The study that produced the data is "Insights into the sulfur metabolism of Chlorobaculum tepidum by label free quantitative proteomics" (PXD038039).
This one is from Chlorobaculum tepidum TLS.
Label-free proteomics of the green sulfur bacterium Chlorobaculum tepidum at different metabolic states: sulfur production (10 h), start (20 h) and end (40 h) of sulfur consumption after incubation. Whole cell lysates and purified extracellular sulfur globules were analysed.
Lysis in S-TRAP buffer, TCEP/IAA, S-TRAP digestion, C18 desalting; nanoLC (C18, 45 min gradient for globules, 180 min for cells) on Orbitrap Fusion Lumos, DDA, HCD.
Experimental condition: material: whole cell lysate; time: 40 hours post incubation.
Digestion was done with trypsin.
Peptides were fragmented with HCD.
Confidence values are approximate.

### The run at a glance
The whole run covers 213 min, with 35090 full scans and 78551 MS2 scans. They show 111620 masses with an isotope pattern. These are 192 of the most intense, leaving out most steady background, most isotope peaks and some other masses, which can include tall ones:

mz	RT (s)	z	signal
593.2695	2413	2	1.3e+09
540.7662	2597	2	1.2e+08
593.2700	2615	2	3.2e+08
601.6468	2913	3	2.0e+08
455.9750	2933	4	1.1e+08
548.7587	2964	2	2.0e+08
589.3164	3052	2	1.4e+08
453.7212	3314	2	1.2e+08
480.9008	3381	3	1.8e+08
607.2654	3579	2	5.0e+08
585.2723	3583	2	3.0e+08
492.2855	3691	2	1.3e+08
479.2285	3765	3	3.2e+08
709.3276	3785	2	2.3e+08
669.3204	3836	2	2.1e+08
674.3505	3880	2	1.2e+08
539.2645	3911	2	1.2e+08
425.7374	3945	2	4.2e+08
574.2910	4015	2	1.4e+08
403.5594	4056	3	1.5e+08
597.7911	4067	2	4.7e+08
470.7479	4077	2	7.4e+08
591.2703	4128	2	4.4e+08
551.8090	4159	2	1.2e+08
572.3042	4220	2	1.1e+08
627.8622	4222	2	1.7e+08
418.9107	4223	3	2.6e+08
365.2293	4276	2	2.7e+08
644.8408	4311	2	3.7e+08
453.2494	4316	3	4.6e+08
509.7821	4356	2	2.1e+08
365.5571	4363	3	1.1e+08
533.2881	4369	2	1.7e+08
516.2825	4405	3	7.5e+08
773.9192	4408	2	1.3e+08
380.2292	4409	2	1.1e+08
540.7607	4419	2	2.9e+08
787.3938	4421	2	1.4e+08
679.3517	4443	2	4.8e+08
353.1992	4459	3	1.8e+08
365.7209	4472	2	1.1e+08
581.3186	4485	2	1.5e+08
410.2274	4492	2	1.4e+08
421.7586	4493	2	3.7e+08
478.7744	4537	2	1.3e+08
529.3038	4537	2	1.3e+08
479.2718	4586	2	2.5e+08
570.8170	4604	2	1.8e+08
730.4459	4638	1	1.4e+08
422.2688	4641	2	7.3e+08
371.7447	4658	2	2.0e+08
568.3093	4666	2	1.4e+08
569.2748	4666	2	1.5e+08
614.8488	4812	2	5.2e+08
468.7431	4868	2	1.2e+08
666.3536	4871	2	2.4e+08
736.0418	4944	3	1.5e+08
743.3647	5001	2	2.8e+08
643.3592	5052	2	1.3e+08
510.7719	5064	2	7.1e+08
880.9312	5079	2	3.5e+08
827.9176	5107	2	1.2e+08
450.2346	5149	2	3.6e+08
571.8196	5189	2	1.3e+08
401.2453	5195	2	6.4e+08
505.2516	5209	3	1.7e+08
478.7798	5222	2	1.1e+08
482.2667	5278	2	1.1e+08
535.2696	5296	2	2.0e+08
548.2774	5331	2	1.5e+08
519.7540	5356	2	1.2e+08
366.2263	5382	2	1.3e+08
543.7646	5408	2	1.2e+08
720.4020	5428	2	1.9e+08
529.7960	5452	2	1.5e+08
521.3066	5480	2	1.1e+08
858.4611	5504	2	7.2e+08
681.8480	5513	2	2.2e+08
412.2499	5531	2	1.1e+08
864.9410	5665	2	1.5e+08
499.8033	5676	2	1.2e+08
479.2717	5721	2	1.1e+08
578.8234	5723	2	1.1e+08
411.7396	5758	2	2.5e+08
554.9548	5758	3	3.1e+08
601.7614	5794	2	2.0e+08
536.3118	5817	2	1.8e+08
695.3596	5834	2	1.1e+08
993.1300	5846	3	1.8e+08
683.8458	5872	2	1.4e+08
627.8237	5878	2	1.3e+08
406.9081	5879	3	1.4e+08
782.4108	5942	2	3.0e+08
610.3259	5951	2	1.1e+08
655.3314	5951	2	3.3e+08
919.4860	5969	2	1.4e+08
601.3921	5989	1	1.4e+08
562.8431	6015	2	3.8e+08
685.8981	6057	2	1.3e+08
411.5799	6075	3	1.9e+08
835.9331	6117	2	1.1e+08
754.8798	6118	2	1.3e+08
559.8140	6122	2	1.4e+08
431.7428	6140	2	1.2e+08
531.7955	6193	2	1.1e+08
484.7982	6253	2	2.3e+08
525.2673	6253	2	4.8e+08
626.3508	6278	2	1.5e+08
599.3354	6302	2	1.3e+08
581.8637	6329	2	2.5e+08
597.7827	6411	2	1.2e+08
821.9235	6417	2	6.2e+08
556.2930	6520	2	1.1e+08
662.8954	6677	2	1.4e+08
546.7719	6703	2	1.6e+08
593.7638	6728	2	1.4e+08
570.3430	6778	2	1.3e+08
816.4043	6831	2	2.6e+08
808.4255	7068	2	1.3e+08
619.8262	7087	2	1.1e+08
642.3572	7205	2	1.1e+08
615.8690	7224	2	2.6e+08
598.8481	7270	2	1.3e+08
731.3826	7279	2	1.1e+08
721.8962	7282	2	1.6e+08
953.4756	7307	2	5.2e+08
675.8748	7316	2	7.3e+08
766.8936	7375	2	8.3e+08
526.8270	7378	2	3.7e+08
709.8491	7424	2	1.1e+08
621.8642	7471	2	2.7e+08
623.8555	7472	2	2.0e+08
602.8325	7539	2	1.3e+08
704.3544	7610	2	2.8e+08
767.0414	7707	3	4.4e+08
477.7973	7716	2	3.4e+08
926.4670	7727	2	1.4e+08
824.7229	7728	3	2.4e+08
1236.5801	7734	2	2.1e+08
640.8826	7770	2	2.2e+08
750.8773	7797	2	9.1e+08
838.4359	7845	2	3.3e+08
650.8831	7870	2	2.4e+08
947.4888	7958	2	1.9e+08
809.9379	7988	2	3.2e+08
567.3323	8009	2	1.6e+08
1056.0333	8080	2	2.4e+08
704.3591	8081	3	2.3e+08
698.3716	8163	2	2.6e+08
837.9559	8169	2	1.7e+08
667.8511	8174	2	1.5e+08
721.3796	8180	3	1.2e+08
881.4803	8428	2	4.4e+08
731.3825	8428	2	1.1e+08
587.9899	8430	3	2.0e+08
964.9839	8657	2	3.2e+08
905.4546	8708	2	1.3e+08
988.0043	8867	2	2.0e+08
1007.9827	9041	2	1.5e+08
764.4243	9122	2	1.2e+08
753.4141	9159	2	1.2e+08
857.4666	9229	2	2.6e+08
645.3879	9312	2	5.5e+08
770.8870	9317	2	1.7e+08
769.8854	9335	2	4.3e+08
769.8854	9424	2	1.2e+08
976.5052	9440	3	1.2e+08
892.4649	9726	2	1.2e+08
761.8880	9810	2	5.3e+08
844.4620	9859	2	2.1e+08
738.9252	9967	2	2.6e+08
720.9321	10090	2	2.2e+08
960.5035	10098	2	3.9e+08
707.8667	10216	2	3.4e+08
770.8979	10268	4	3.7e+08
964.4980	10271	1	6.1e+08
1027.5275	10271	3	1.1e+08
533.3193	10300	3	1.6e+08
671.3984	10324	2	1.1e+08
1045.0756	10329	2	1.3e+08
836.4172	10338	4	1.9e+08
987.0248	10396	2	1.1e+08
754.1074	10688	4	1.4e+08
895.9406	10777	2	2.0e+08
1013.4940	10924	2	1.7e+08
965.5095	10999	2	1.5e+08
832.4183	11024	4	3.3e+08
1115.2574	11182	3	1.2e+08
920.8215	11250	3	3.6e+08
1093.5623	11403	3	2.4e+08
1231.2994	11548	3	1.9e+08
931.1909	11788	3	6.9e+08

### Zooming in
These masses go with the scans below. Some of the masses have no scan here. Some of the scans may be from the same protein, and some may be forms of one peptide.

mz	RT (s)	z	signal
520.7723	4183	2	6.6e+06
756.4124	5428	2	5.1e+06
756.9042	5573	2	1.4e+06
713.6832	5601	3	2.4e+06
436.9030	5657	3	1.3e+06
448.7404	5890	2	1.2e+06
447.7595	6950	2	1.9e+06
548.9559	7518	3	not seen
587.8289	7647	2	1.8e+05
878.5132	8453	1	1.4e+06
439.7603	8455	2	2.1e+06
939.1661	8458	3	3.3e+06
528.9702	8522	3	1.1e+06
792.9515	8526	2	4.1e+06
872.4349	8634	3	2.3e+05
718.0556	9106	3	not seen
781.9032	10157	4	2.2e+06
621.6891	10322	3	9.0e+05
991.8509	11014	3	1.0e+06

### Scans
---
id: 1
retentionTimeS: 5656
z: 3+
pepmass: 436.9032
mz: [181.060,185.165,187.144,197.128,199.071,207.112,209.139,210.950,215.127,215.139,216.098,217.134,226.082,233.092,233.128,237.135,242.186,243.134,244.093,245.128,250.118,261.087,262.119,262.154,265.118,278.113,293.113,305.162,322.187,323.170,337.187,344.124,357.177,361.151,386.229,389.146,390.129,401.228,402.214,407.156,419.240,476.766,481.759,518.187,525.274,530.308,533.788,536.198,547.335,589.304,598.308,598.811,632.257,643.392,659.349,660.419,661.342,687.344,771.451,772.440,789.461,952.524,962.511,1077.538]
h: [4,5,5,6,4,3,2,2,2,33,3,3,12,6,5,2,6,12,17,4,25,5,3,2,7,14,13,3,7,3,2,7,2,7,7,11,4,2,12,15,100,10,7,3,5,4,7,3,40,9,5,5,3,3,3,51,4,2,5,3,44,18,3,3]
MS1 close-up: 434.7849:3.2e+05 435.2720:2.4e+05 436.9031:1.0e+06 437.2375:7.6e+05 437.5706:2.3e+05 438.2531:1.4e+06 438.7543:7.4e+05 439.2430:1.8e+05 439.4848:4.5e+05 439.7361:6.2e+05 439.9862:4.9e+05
Peptide call: LENYELKPFR (confidence 0.99)
From: beta-N-acetylhexosaminidase (nagA, Q8KAN2)
Explained peaks:
* 215.14 = a2
* 216.10 = int(EN-CO)
* 217.13 = int(PF-CO)
* 226.08 = int(EN-H2O)
* 242.19 = int(LK)
* 243.13 = b2
* 244.09 = int(EN)
* 245.13 = int(PF)
* 250.12 = int(NY-CO)
* 265.12 = int(YE-CO)
* 278.11 = int(NY)
* 293.11 = int(YE)
* 305.16 = y2-NH3
* 322.19 = y2
* 357.18 = b3
* 386.23 = y6-H2O++
* 389.15 = int(ENY-H2O)
* 401.23 = y3-H2O
* 402.21 = y3-NH3
* 407.16 = int(ENY)
* 419.24 = y3
* 476.77 = y7++
* 525.27 = y8-NH3++
* 530.31 = y4-NH3
* 533.79 = y8++
* 536.20 = int(ENYE)
* 547.34 = y4
* 589.30 = y9-H2O++
* 598.31 = y9++
* 598.81 = y9++ iso1
* 632.26 = b5-NH3
* 643.39 = y5-NH3
* 660.42 = y5
* 771.45 = y6-H2O
* 772.44 = y6-NH3
* 789.46 = y6
* 952.52 = y7

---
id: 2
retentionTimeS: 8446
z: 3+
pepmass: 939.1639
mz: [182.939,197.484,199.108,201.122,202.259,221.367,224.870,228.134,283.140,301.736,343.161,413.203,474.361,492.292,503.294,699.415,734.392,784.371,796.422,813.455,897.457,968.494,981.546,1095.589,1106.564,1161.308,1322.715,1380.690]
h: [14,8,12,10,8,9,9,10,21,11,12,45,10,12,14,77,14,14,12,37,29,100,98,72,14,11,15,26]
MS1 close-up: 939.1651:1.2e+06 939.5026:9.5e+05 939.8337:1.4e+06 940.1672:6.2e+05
Peptide call: AIGIHQNYAPTVDLNINPANPVINTR (confidence 0.90)
From: beta-N-acetylhexosaminidase (nagA, Q8KAN2)
Explained peaks:
* 199.11 = int(PT)
* 201.12 = int(TV)
* 228.13 = int(LN)
* 283.14 = int(NPA)
* 343.16 = int(DLN)
* 413.20 = int(PTVD)
* 492.29 = b5
* 503.29 = y4
* 699.42 = y6
* 734.39 = b7
* 813.46 = y7
* 897.46 = b8
* 968.49 = b9
* 981.55 = y9
* 1095.59 = y10
* 1322.72 = y12
* 1380.69 = b13

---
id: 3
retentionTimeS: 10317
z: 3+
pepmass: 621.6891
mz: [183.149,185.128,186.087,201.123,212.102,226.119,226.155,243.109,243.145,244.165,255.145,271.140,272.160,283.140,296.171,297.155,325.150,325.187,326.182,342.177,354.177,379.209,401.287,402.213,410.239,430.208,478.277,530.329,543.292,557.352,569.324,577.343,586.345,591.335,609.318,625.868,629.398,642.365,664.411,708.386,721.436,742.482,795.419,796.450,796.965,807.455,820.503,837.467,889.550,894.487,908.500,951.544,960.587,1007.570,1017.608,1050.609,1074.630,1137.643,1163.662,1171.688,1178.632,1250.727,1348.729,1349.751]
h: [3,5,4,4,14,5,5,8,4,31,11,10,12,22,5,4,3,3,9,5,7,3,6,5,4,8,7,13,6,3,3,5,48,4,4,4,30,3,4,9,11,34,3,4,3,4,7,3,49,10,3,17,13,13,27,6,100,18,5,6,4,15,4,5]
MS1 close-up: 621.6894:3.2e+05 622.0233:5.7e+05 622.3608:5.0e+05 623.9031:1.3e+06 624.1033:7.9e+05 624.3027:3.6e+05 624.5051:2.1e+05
Peptide call: SAIANGVLSVMVGHLAVPK (confidence 0.99)
From: beta-N-acetylhexosaminidase (nagA, Q8KAN2)
Explained peaks:
* 226.16 = y2-H2O
* 243.11 = int(ANG)
* 244.17 = y2
* 271.14 = int(NGV)
* 272.16 = b3
* 325.19 = b4-H2O
* 342.18 = int(ANGV)
* 379.21 = int(GHLA)
* 569.32 = y11++
* 625.87 = y12++
* 664.41 = y6
* 721.44 = y7
* 796.45 = y16++
* 820.50 = y8
* 951.54 = y9
* 1050.61 = y10
* 1137.64 = y11
* 1250.73 = y12

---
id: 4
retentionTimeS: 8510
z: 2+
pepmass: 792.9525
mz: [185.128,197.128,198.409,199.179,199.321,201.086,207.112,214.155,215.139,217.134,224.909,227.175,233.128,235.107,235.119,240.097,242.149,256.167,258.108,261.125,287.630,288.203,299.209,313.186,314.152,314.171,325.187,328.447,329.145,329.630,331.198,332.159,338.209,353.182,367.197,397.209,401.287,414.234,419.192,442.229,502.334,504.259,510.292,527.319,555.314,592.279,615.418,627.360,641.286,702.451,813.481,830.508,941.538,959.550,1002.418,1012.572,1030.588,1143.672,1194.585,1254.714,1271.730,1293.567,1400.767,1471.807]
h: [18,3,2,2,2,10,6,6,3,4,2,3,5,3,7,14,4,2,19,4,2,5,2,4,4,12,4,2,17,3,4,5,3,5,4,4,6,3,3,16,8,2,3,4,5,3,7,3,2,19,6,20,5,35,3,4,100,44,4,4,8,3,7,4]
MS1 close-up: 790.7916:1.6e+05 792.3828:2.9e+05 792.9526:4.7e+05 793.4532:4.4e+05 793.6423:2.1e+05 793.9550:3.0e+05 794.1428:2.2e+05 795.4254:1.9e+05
Peptide call: IAEQIAEQSLTLLR (confidence 0.99)
From: beta-N-acetylhexosaminidase (nagA, Q8KAN2)
Explained peaks:
* 185.13 = b2
* 197.13 = int(LT-H2O)
* 199.18 = int(LL-CO)
* 201.09 = int(AE)
* 214.16 = int(QI-CO)
* 215.14 = int(LT)
* 227.18 = int(LL)
* 240.10 = int(EQ-H2O)
* 242.15 = int(QI)
* 258.11 = int(EQ)
* 288.20 = y2
* 313.19 = int(QIA)
* 314.17 = b3
* 329.15 = int(AEQ)
* 401.29 = y3
* 414.23 = a4
* 442.23 = b4
* 502.33 = y4
* 527.32 = a5
* 555.31 = b5
* 615.42 = y5
* 627.36 = y11-H2O++
* 702.45 = y6
* 813.48 = y7-NH3
* 830.51 = y7
* 941.54 = y8-H2O
* 959.55 = y8
* 1012.57 = y9-H2O
* 1030.59 = y9
* 1143.67 = y10
* 1254.71 = y11-NH3
* 1271.73 = y11
* 1400.77 = y12
* 1471.81 = y13

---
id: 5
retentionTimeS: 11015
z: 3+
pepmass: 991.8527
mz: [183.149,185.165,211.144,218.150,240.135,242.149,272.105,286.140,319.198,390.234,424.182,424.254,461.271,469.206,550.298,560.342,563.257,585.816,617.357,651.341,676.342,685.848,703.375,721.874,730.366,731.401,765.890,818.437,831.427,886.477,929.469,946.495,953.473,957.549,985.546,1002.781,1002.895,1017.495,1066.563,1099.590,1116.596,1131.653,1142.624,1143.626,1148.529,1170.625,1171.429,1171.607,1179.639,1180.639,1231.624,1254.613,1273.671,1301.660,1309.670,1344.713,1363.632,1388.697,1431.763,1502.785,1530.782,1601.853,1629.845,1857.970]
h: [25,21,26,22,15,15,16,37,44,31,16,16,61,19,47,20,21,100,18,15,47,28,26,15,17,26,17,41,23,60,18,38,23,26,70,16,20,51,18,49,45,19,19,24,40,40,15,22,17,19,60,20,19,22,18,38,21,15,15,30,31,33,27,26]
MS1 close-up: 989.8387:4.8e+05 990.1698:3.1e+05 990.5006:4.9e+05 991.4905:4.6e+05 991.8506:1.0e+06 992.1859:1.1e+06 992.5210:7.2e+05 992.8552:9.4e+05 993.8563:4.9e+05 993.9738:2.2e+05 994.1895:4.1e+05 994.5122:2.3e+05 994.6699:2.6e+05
Peptide call: SFGDRIPLVNAMSAAVIDGLQSNGVAATAK (confidence 0.99)
From: beta-N-acetylhexosaminidase (nagA, Q8KAN2)
Explained peaks:
* 183.15 = int(IP-CO)
* 211.14 = int(IP)
* 218.15 = y2
* 242.15 = int(LQ)
* 286.14 = int(IDG)
* 319.20 = y3
* 390.23 = y4
* 424.25 = int(PLVN)
* 461.27 = y5
* 550.30 = b10++
* 560.34 = y6
* 563.26 = b5
* 585.82 = b11++
* 617.36 = y7
* 651.34 = b12++
* 676.34 = b6
* 685.85 = b13-H2O++
* 730.37 = b14++
* 731.40 = y8
* 765.89 = b15++
* 818.44 = y9
* 886.48 = b8
* 929.47 = b18++
* 946.50 = y10
* 957.55 = a9
* 985.55 = b9
* 1099.59 = b10
* 1116.60 = y12
* 1142.62 = a11
* 1143.63 = a11 iso1
* 1170.63 = b11
* 1231.62 = y13
* 1273.67 = a12
* 1301.66 = b12
* 1344.71 = y14
* 1388.70 = b13
* 1502.79 = a15
* 1530.78 = b15
* 1601.85 = a16
* 1629.85 = b16
* 1857.97 = b18

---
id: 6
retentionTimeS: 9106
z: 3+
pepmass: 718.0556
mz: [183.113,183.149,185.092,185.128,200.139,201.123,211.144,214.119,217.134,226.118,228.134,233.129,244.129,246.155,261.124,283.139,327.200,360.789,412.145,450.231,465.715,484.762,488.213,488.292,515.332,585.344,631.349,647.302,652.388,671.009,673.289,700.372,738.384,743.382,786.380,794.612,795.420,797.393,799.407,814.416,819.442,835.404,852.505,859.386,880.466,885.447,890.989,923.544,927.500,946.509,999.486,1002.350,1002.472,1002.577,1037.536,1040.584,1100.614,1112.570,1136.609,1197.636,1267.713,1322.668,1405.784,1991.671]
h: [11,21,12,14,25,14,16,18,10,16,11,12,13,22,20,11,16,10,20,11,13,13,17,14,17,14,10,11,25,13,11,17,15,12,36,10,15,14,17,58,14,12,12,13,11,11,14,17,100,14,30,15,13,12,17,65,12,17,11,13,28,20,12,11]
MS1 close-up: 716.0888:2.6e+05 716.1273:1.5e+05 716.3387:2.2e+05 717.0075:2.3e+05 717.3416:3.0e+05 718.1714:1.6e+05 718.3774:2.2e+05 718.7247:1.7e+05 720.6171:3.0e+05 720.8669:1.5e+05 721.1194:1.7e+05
Peptide call: FPQN[Deamidated]GQLVNIILNDRPGQK (confidence 0.95)
From: beta-N-acetylhexosaminidase (nagA, Q8KAN2)
Explained peaks:
* 217.13 = a2
* 283.14 = int(PGQ)
* 327.20 = int(LVN)
* 488.21 = b4
* 585.34 = y5
* 673.29 = b6
* 700.37 = y6
* 786.38 = b7
* 797.39 = y7-NH3
* 814.42 = y7
* 885.45 = b8
* 927.50 = y8
* 999.49 = b9
* 1040.58 = y9
* 1112.57 = b10
* 1267.71 = y11

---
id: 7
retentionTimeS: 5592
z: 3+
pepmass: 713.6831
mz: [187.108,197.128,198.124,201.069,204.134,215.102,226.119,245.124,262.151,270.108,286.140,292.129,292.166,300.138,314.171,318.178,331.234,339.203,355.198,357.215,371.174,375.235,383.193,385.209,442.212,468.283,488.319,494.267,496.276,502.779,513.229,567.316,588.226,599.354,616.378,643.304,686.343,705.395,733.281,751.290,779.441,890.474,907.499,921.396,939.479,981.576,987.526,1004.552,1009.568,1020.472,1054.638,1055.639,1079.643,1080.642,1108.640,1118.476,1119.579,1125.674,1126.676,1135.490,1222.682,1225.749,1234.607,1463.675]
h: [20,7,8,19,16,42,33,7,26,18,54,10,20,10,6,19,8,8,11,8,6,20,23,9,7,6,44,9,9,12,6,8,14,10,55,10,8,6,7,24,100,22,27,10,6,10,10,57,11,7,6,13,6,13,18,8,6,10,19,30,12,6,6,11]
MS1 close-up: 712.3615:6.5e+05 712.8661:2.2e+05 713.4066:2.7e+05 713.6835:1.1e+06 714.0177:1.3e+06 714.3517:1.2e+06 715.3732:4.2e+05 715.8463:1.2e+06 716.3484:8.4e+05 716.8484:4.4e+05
Peptide call: VDAVYKNDDDPQYQLISR (confidence 0.99)
From: beta-N-acetylhexosaminidase (nagA, Q8KAN2)
Explained peaks:
* 187.11 = a2
* 198.12 = int(PQ-CO)
* 215.10 = b2
* 226.12 = int(PQ)
* 245.12 = y2-NH3
* 262.15 = y2
* 286.14 = b3
* 292.13 = int(QY)
* 292.17 = int(YK)
* 357.22 = a4
* 375.24 = y3
* 385.21 = b4
* 488.32 = y4
* 494.27 = y8-NH3++
* 502.78 = y8++
* 599.35 = y5-NH3
* 616.38 = y5
* 779.44 = y6
* 890.47 = y7-NH3
* 907.50 = y7
* 987.53 = y8-NH3
* 1004.55 = y8
* 1020.47 = b9
* 1119.58 = y9
* 1135.49 = b10
* 1234.61 = y10
* 1463.68 = y12

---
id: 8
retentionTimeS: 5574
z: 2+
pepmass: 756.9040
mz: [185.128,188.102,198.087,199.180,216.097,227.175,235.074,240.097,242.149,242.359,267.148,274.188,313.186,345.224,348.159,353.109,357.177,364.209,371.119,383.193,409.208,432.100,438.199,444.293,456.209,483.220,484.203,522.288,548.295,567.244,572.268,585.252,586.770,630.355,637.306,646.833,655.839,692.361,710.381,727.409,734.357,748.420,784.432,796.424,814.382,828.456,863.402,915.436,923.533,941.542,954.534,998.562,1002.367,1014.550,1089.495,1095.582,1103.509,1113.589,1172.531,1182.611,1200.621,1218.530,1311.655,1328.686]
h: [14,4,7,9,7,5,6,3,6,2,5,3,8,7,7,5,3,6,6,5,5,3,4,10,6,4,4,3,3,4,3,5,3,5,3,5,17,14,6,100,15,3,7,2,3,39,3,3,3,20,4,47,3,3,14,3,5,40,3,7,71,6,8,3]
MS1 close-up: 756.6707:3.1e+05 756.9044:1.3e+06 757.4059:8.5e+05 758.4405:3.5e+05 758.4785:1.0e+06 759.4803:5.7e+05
Peptide call: ALQSN[Deamidated]GLTPGEVAVR (confidence 0.99)
From: beta-N-acetylhexosaminidase (nagA, Q8KAN2)
Explained peaks:
* 185.13 = b2
* 188.10 = int(QS-CO)
* 198.09 = int(QS-H2O)
* 216.10 = int(QS)
* 242.15 = int(LQ)
* 274.19 = y2
* 313.19 = b3
* 345.22 = y3
* 357.18 = int(GEVA)
* 364.21 = y7++
* 383.19 = b4-NH3
* 444.29 = y4
* 548.30 = y11-H2O++
* 572.27 = b6
* 630.36 = y6
* 655.84 = y13-H2O++
* 710.38 = y7-NH3
* 727.41 = y7
* 828.46 = y8
* 923.53 = y9-H2O
* 941.54 = y9
* 998.56 = y10
* 1095.58 = y11-H2O
* 1113.59 = y11
* 1182.61 = y12-H2O
* 1200.62 = y12
* 1311.66 = y13-NH3
* 1328.69 = y13

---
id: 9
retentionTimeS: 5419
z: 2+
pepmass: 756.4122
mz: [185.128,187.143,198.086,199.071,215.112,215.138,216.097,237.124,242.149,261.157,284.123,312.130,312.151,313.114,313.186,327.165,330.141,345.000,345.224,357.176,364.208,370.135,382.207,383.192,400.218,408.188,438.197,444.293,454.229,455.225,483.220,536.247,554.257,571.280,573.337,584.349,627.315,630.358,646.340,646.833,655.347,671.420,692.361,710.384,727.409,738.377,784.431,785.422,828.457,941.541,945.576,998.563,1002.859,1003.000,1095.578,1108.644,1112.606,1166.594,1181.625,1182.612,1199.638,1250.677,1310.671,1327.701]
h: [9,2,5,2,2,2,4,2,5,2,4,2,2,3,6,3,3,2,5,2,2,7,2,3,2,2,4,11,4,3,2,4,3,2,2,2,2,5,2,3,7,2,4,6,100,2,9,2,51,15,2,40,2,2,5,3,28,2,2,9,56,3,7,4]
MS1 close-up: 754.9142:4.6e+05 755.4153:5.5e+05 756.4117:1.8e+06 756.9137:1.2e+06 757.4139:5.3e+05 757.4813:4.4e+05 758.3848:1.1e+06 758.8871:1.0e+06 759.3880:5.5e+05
Compared with scan 8, the neutral mass is about 0.98 Da lighter. Shared peaks include that scan's y3, y4, y6, y7, y7++, y8, y9 and y10. Moved by the same mass: scan 8's b6 to 571.28, y11 to 1112.61, y12 to 1199.64, y13 to 1327.70.
Peptide call: ALQSNGLTPGEVAVR (confidence 0.99)
From: beta-N-acetylhexosaminidase (nagA, Q8KAN2)
Explained peaks:
* 185.13 = b2
* 187.14 = int(LT-CO)
* 198.09 = int(QS-H2O)
* 215.14 = int(LT)
* 216.10 = int(QS)
* 242.15 = int(LQ)
* 284.12 = int(PGE)
* 312.13 = int(QSN-H2O)
* 313.19 = b3
* 330.14 = int(QSN)
* 345.22 = y3
* 357.18 = int(GEVA)
* 364.21 = y7++
* 382.21 = b4-H2O
* 383.19 = b4-NH3
* 400.22 = b4
* 444.29 = y4
* 454.23 = int(PGEVA)
* 554.26 = b6-NH3
* 571.28 = b6
* 573.34 = y5
* 630.36 = y6
* 655.35 = y13-H2O++
* 710.38 = y7-NH3
* 727.41 = y7
* 785.42 = b8
* 828.46 = y8
* 941.54 = y9
* 998.56 = y10
* 1095.58 = y11-NH3
* 1112.61 = y11
* 1181.63 = y12-H2O
* 1182.61 = y12-NH3
* 1199.64 = y12
* 1310.67 = y13-NH3
* 1327.70 = y13

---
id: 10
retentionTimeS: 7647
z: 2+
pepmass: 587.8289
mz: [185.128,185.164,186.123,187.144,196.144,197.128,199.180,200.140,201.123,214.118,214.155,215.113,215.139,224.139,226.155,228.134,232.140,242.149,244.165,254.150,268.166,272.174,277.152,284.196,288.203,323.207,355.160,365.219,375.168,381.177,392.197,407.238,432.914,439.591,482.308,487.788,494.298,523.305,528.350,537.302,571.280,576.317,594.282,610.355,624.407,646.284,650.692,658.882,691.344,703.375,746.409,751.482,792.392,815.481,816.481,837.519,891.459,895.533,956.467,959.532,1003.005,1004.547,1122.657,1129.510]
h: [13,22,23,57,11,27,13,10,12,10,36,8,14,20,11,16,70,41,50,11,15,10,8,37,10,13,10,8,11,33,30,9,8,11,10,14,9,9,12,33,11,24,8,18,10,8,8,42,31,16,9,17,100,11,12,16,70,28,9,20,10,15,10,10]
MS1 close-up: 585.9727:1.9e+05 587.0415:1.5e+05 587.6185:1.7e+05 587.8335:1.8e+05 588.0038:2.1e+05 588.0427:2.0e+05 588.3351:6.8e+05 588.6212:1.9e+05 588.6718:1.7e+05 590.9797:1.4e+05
Peptide call: GLIVTDALNMK (confidence 0.99)
From: beta-N-acetylhexosaminidase (nagA, Q8KAN2)
Explained peaks:
* 284.20 = b3
* 375.17 = y3-NH3
* 392.20 = y3
* 576.32 = y5
* 691.34 = y6
* 792.39 = y7
* 891.46 = y8
* 1004.55 = y9

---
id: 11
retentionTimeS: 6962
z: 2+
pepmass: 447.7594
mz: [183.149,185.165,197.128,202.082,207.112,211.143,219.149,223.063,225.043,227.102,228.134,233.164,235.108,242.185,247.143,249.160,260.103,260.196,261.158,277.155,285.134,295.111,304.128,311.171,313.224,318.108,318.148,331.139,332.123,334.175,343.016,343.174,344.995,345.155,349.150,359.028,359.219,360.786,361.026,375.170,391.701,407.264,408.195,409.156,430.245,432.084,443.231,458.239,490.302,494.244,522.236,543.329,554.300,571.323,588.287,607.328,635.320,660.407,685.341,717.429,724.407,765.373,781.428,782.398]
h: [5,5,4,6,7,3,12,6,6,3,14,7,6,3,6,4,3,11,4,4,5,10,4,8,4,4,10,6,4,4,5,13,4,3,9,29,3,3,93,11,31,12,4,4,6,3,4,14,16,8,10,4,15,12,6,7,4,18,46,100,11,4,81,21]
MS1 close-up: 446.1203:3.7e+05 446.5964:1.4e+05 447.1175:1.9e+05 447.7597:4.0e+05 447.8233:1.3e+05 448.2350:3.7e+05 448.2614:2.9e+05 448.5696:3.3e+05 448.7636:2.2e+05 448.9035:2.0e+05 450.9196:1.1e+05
Peptide call: IGGIM[Oxidation]FLK (confidence 0.99)
From: beta-N-acetylhexosaminidase (nagA, Q8KAN2)
Explained peaks:
* 228.13 = b3
* 242.19 = y2-H2O
* 260.20 = y2
* 407.26 = y3
* 490.30 = y4-CH4SO
* 554.30 = y4
* 571.32 = b6-CH4SO
* 607.33 = a6
* 635.32 = b6
* 660.41 = y6-CH4SO
* 717.43 = y7-CH4SO
* 724.41 = y6
* 781.43 = y7
Probably co-isolated: NSFVLPPEFHR, charge 3, m/z 448.23; its peaks: b2 202.08, b3 349.15, y4 588.29, y5 685.34, y6 782.40

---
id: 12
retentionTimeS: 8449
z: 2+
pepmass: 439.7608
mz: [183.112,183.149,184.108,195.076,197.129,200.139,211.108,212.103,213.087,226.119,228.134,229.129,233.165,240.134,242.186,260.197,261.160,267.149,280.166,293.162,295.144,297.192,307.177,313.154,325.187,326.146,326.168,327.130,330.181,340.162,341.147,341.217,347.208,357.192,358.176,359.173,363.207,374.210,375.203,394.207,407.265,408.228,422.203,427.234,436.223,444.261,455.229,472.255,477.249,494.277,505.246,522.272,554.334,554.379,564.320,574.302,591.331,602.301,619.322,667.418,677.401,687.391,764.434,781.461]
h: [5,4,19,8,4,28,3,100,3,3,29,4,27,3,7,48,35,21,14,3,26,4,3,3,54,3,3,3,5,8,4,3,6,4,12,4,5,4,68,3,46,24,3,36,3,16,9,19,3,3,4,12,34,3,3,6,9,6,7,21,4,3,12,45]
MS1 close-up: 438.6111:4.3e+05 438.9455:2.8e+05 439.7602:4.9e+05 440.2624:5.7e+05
Compared with scan 11, this peptide measures about 16.00 Da lighter. The peaks in common include that scan's b3, y2 and y3. Moved by the same mass: that scan's b6 to 619.32.
Peptide call: IGGIMFLK (confidence 0.85)
From: beta-N-acetylhexosaminidase (nagA, Q8KAN2)
Explained peaks:
* 200.14 = a3
* 228.13 = b3
* 242.19 = y2-H2O
* 260.20 = y2
* 341.22 = b4
* 407.27 = y3
* 444.26 = a5
* 472.26 = b5
* 591.33 = a6
* 619.32 = b6

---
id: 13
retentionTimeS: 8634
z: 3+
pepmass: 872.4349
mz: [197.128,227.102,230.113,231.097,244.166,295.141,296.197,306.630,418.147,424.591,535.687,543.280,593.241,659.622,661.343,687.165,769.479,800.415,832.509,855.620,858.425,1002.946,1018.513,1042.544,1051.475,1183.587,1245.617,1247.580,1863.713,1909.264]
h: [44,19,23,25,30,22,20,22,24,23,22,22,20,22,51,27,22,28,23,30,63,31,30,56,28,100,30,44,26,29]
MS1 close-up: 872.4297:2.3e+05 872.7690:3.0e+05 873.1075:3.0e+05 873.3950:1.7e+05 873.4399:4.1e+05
Peptide call: no confident match

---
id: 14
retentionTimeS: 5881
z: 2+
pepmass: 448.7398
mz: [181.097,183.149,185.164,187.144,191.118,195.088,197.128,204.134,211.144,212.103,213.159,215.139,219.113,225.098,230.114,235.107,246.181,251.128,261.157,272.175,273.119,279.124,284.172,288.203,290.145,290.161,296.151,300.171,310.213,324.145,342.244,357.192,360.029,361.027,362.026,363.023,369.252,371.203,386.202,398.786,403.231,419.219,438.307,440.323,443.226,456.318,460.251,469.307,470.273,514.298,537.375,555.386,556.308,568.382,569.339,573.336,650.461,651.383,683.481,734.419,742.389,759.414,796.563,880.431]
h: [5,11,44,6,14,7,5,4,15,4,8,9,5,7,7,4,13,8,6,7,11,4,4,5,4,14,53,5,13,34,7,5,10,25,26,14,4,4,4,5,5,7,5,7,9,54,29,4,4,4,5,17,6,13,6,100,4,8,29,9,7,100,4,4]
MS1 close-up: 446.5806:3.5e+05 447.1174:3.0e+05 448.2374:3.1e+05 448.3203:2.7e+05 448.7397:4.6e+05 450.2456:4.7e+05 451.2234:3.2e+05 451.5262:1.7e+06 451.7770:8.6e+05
Peptide call: HWLGLDR (confidence 0.99)
From: beta-N-acetylhexosaminidase (nagA, Q8KAN2)
Explained peaks:
* 272.18 = int(WL-CO)
* 273.12 = y2-NH3
* 290.15 = y2
* 296.15 = a2
* 300.17 = int(WL)
* 324.15 = b2
* 357.19 = int(WLG)
* 371.20 = y6-H2O++
* 386.20 = y3-NH3
* 403.23 = y3
* 419.22 = b3-H2O
* 443.23 = y4-NH3
* 460.25 = y4
* 470.27 = int(WLGL)
* 556.31 = y5-NH3
* 573.34 = y5
* 742.39 = y6-NH3
* 759.41 = y6

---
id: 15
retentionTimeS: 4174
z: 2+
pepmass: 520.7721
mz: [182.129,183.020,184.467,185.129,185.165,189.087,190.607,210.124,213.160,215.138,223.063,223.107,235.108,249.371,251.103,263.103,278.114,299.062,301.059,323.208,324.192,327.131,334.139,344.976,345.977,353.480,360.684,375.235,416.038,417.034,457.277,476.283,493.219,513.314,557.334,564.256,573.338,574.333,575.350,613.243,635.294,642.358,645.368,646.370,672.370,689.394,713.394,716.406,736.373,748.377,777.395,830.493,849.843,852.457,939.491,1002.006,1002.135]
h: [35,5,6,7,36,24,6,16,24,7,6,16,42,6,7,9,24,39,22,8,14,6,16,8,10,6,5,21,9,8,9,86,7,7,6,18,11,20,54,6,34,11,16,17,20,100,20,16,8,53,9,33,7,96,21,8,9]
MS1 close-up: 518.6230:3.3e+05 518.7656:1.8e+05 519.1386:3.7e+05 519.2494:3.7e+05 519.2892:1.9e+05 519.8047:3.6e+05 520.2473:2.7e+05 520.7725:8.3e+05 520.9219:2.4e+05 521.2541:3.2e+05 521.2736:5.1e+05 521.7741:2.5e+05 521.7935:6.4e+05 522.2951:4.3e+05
Peptide call: TSYNVTSLR (confidence 0.99)
From: beta-N-acetylhexosaminidase (nagA, Q8KAN2)
Explained peaks:
* 189.09 = b2
* 334.14 = b3-H2O
* 375.24 = y3
* 476.28 = y4
* 575.35 = y5
* 672.37 = y6-NH3
* 689.39 = y6
* 852.46 = y7
* 939.49 = y8

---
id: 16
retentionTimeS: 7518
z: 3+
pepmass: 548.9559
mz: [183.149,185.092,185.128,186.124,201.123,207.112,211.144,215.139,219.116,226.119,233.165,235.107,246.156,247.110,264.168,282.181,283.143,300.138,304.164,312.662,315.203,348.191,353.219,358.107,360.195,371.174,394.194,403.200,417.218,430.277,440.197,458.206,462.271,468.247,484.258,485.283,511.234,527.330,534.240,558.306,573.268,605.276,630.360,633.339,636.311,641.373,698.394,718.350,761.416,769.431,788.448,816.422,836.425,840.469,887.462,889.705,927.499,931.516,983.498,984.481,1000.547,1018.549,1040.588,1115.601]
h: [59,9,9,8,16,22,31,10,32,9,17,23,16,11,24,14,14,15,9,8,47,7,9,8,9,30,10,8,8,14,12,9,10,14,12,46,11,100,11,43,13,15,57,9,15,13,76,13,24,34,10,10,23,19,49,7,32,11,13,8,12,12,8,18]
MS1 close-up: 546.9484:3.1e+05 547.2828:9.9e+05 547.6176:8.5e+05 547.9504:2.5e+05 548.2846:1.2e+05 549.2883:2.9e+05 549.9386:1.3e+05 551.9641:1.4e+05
Peptide call: FSPAMAISAAGNPALAR (confidence 0.99)
From: beta-N-acetylhexosaminidase (nagA, Q8KAN2)
Explained peaks:
* 207.11 = a2
* 235.11 = b2
* 246.16 = y2
* 264.17 = y5++
* 282.18 = int(PAL)
* 300.14 = int(PAM)
* 304.16 = a3
* 353.22 = int(PALA)
* 371.17 = int(PAMA)
* 403.20 = b4
* 430.28 = y4
* 484.26 = int(PAMAI)
* 527.33 = y5
* 534.24 = b5
* 605.28 = b6
* 641.37 = y6
* 698.39 = y7
* 769.43 = y8
* 840.47 = y9
* 927.50 = y10
* 1040.59 = y11
Probably co-isolated: M[Oxidation]VIGIPSGITEVEKR, charge 3, m/z 548.97; its peaks: b2 247.11, b3 360.20, b4 417.22, y6 761.42, y8 931.52, y9 1018.55, y10 1115.60

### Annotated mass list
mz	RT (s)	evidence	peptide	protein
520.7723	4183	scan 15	TSYNVTSLR	nagA
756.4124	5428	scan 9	ALQSNGLTPGEVAVR	nagA
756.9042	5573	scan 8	ALQSN[Deamidated]GLTPGEVAVR	nagA
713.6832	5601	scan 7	VDAVYKNDDDPQYQLISR	nagA
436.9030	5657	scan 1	LENYELKPFR	nagA
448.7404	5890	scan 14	HWLGLDR	nagA
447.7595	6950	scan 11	IGGIM[Oxidation]FLK	nagA
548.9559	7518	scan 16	FSPAMAISAAGNPALAR	nagA
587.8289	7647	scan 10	GLIVTDALNMK	nagA
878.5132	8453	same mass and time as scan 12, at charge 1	IGGIMFLK	nagA
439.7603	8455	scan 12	IGGIMFLK	nagA
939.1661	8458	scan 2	AIGIHQNYAPTVDLNINPANPVINTR	nagA
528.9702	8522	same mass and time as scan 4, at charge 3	IAEQIAEQSLTLLR	nagA
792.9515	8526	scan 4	IAEQIAEQSLTLLR	nagA
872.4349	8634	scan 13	unassigned	-
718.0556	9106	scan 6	FPQN[Deamidated]GQLVNIILNDRPGQK	nagA
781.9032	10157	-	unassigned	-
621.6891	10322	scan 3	SAIANGVLSVMVGHLAVPK	nagA
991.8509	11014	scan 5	SFGDRIPLVNAMSAAVIDGLQSNGVAATAK	nagA

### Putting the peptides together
- Scans 1, 2, 3, 4, 5, 6, 7, 8, 9, 10, 11, 12, 14, 15 and 16: 13 peptides of beta-N-acetylhexosaminidase (nagA, Q8KAN2). These scans cover residues 50-67, 74-81, 122-138, 150-205, 231-259, 286-311, 359-365, 386-399, 409-427 and 438-446 of its 564 residues.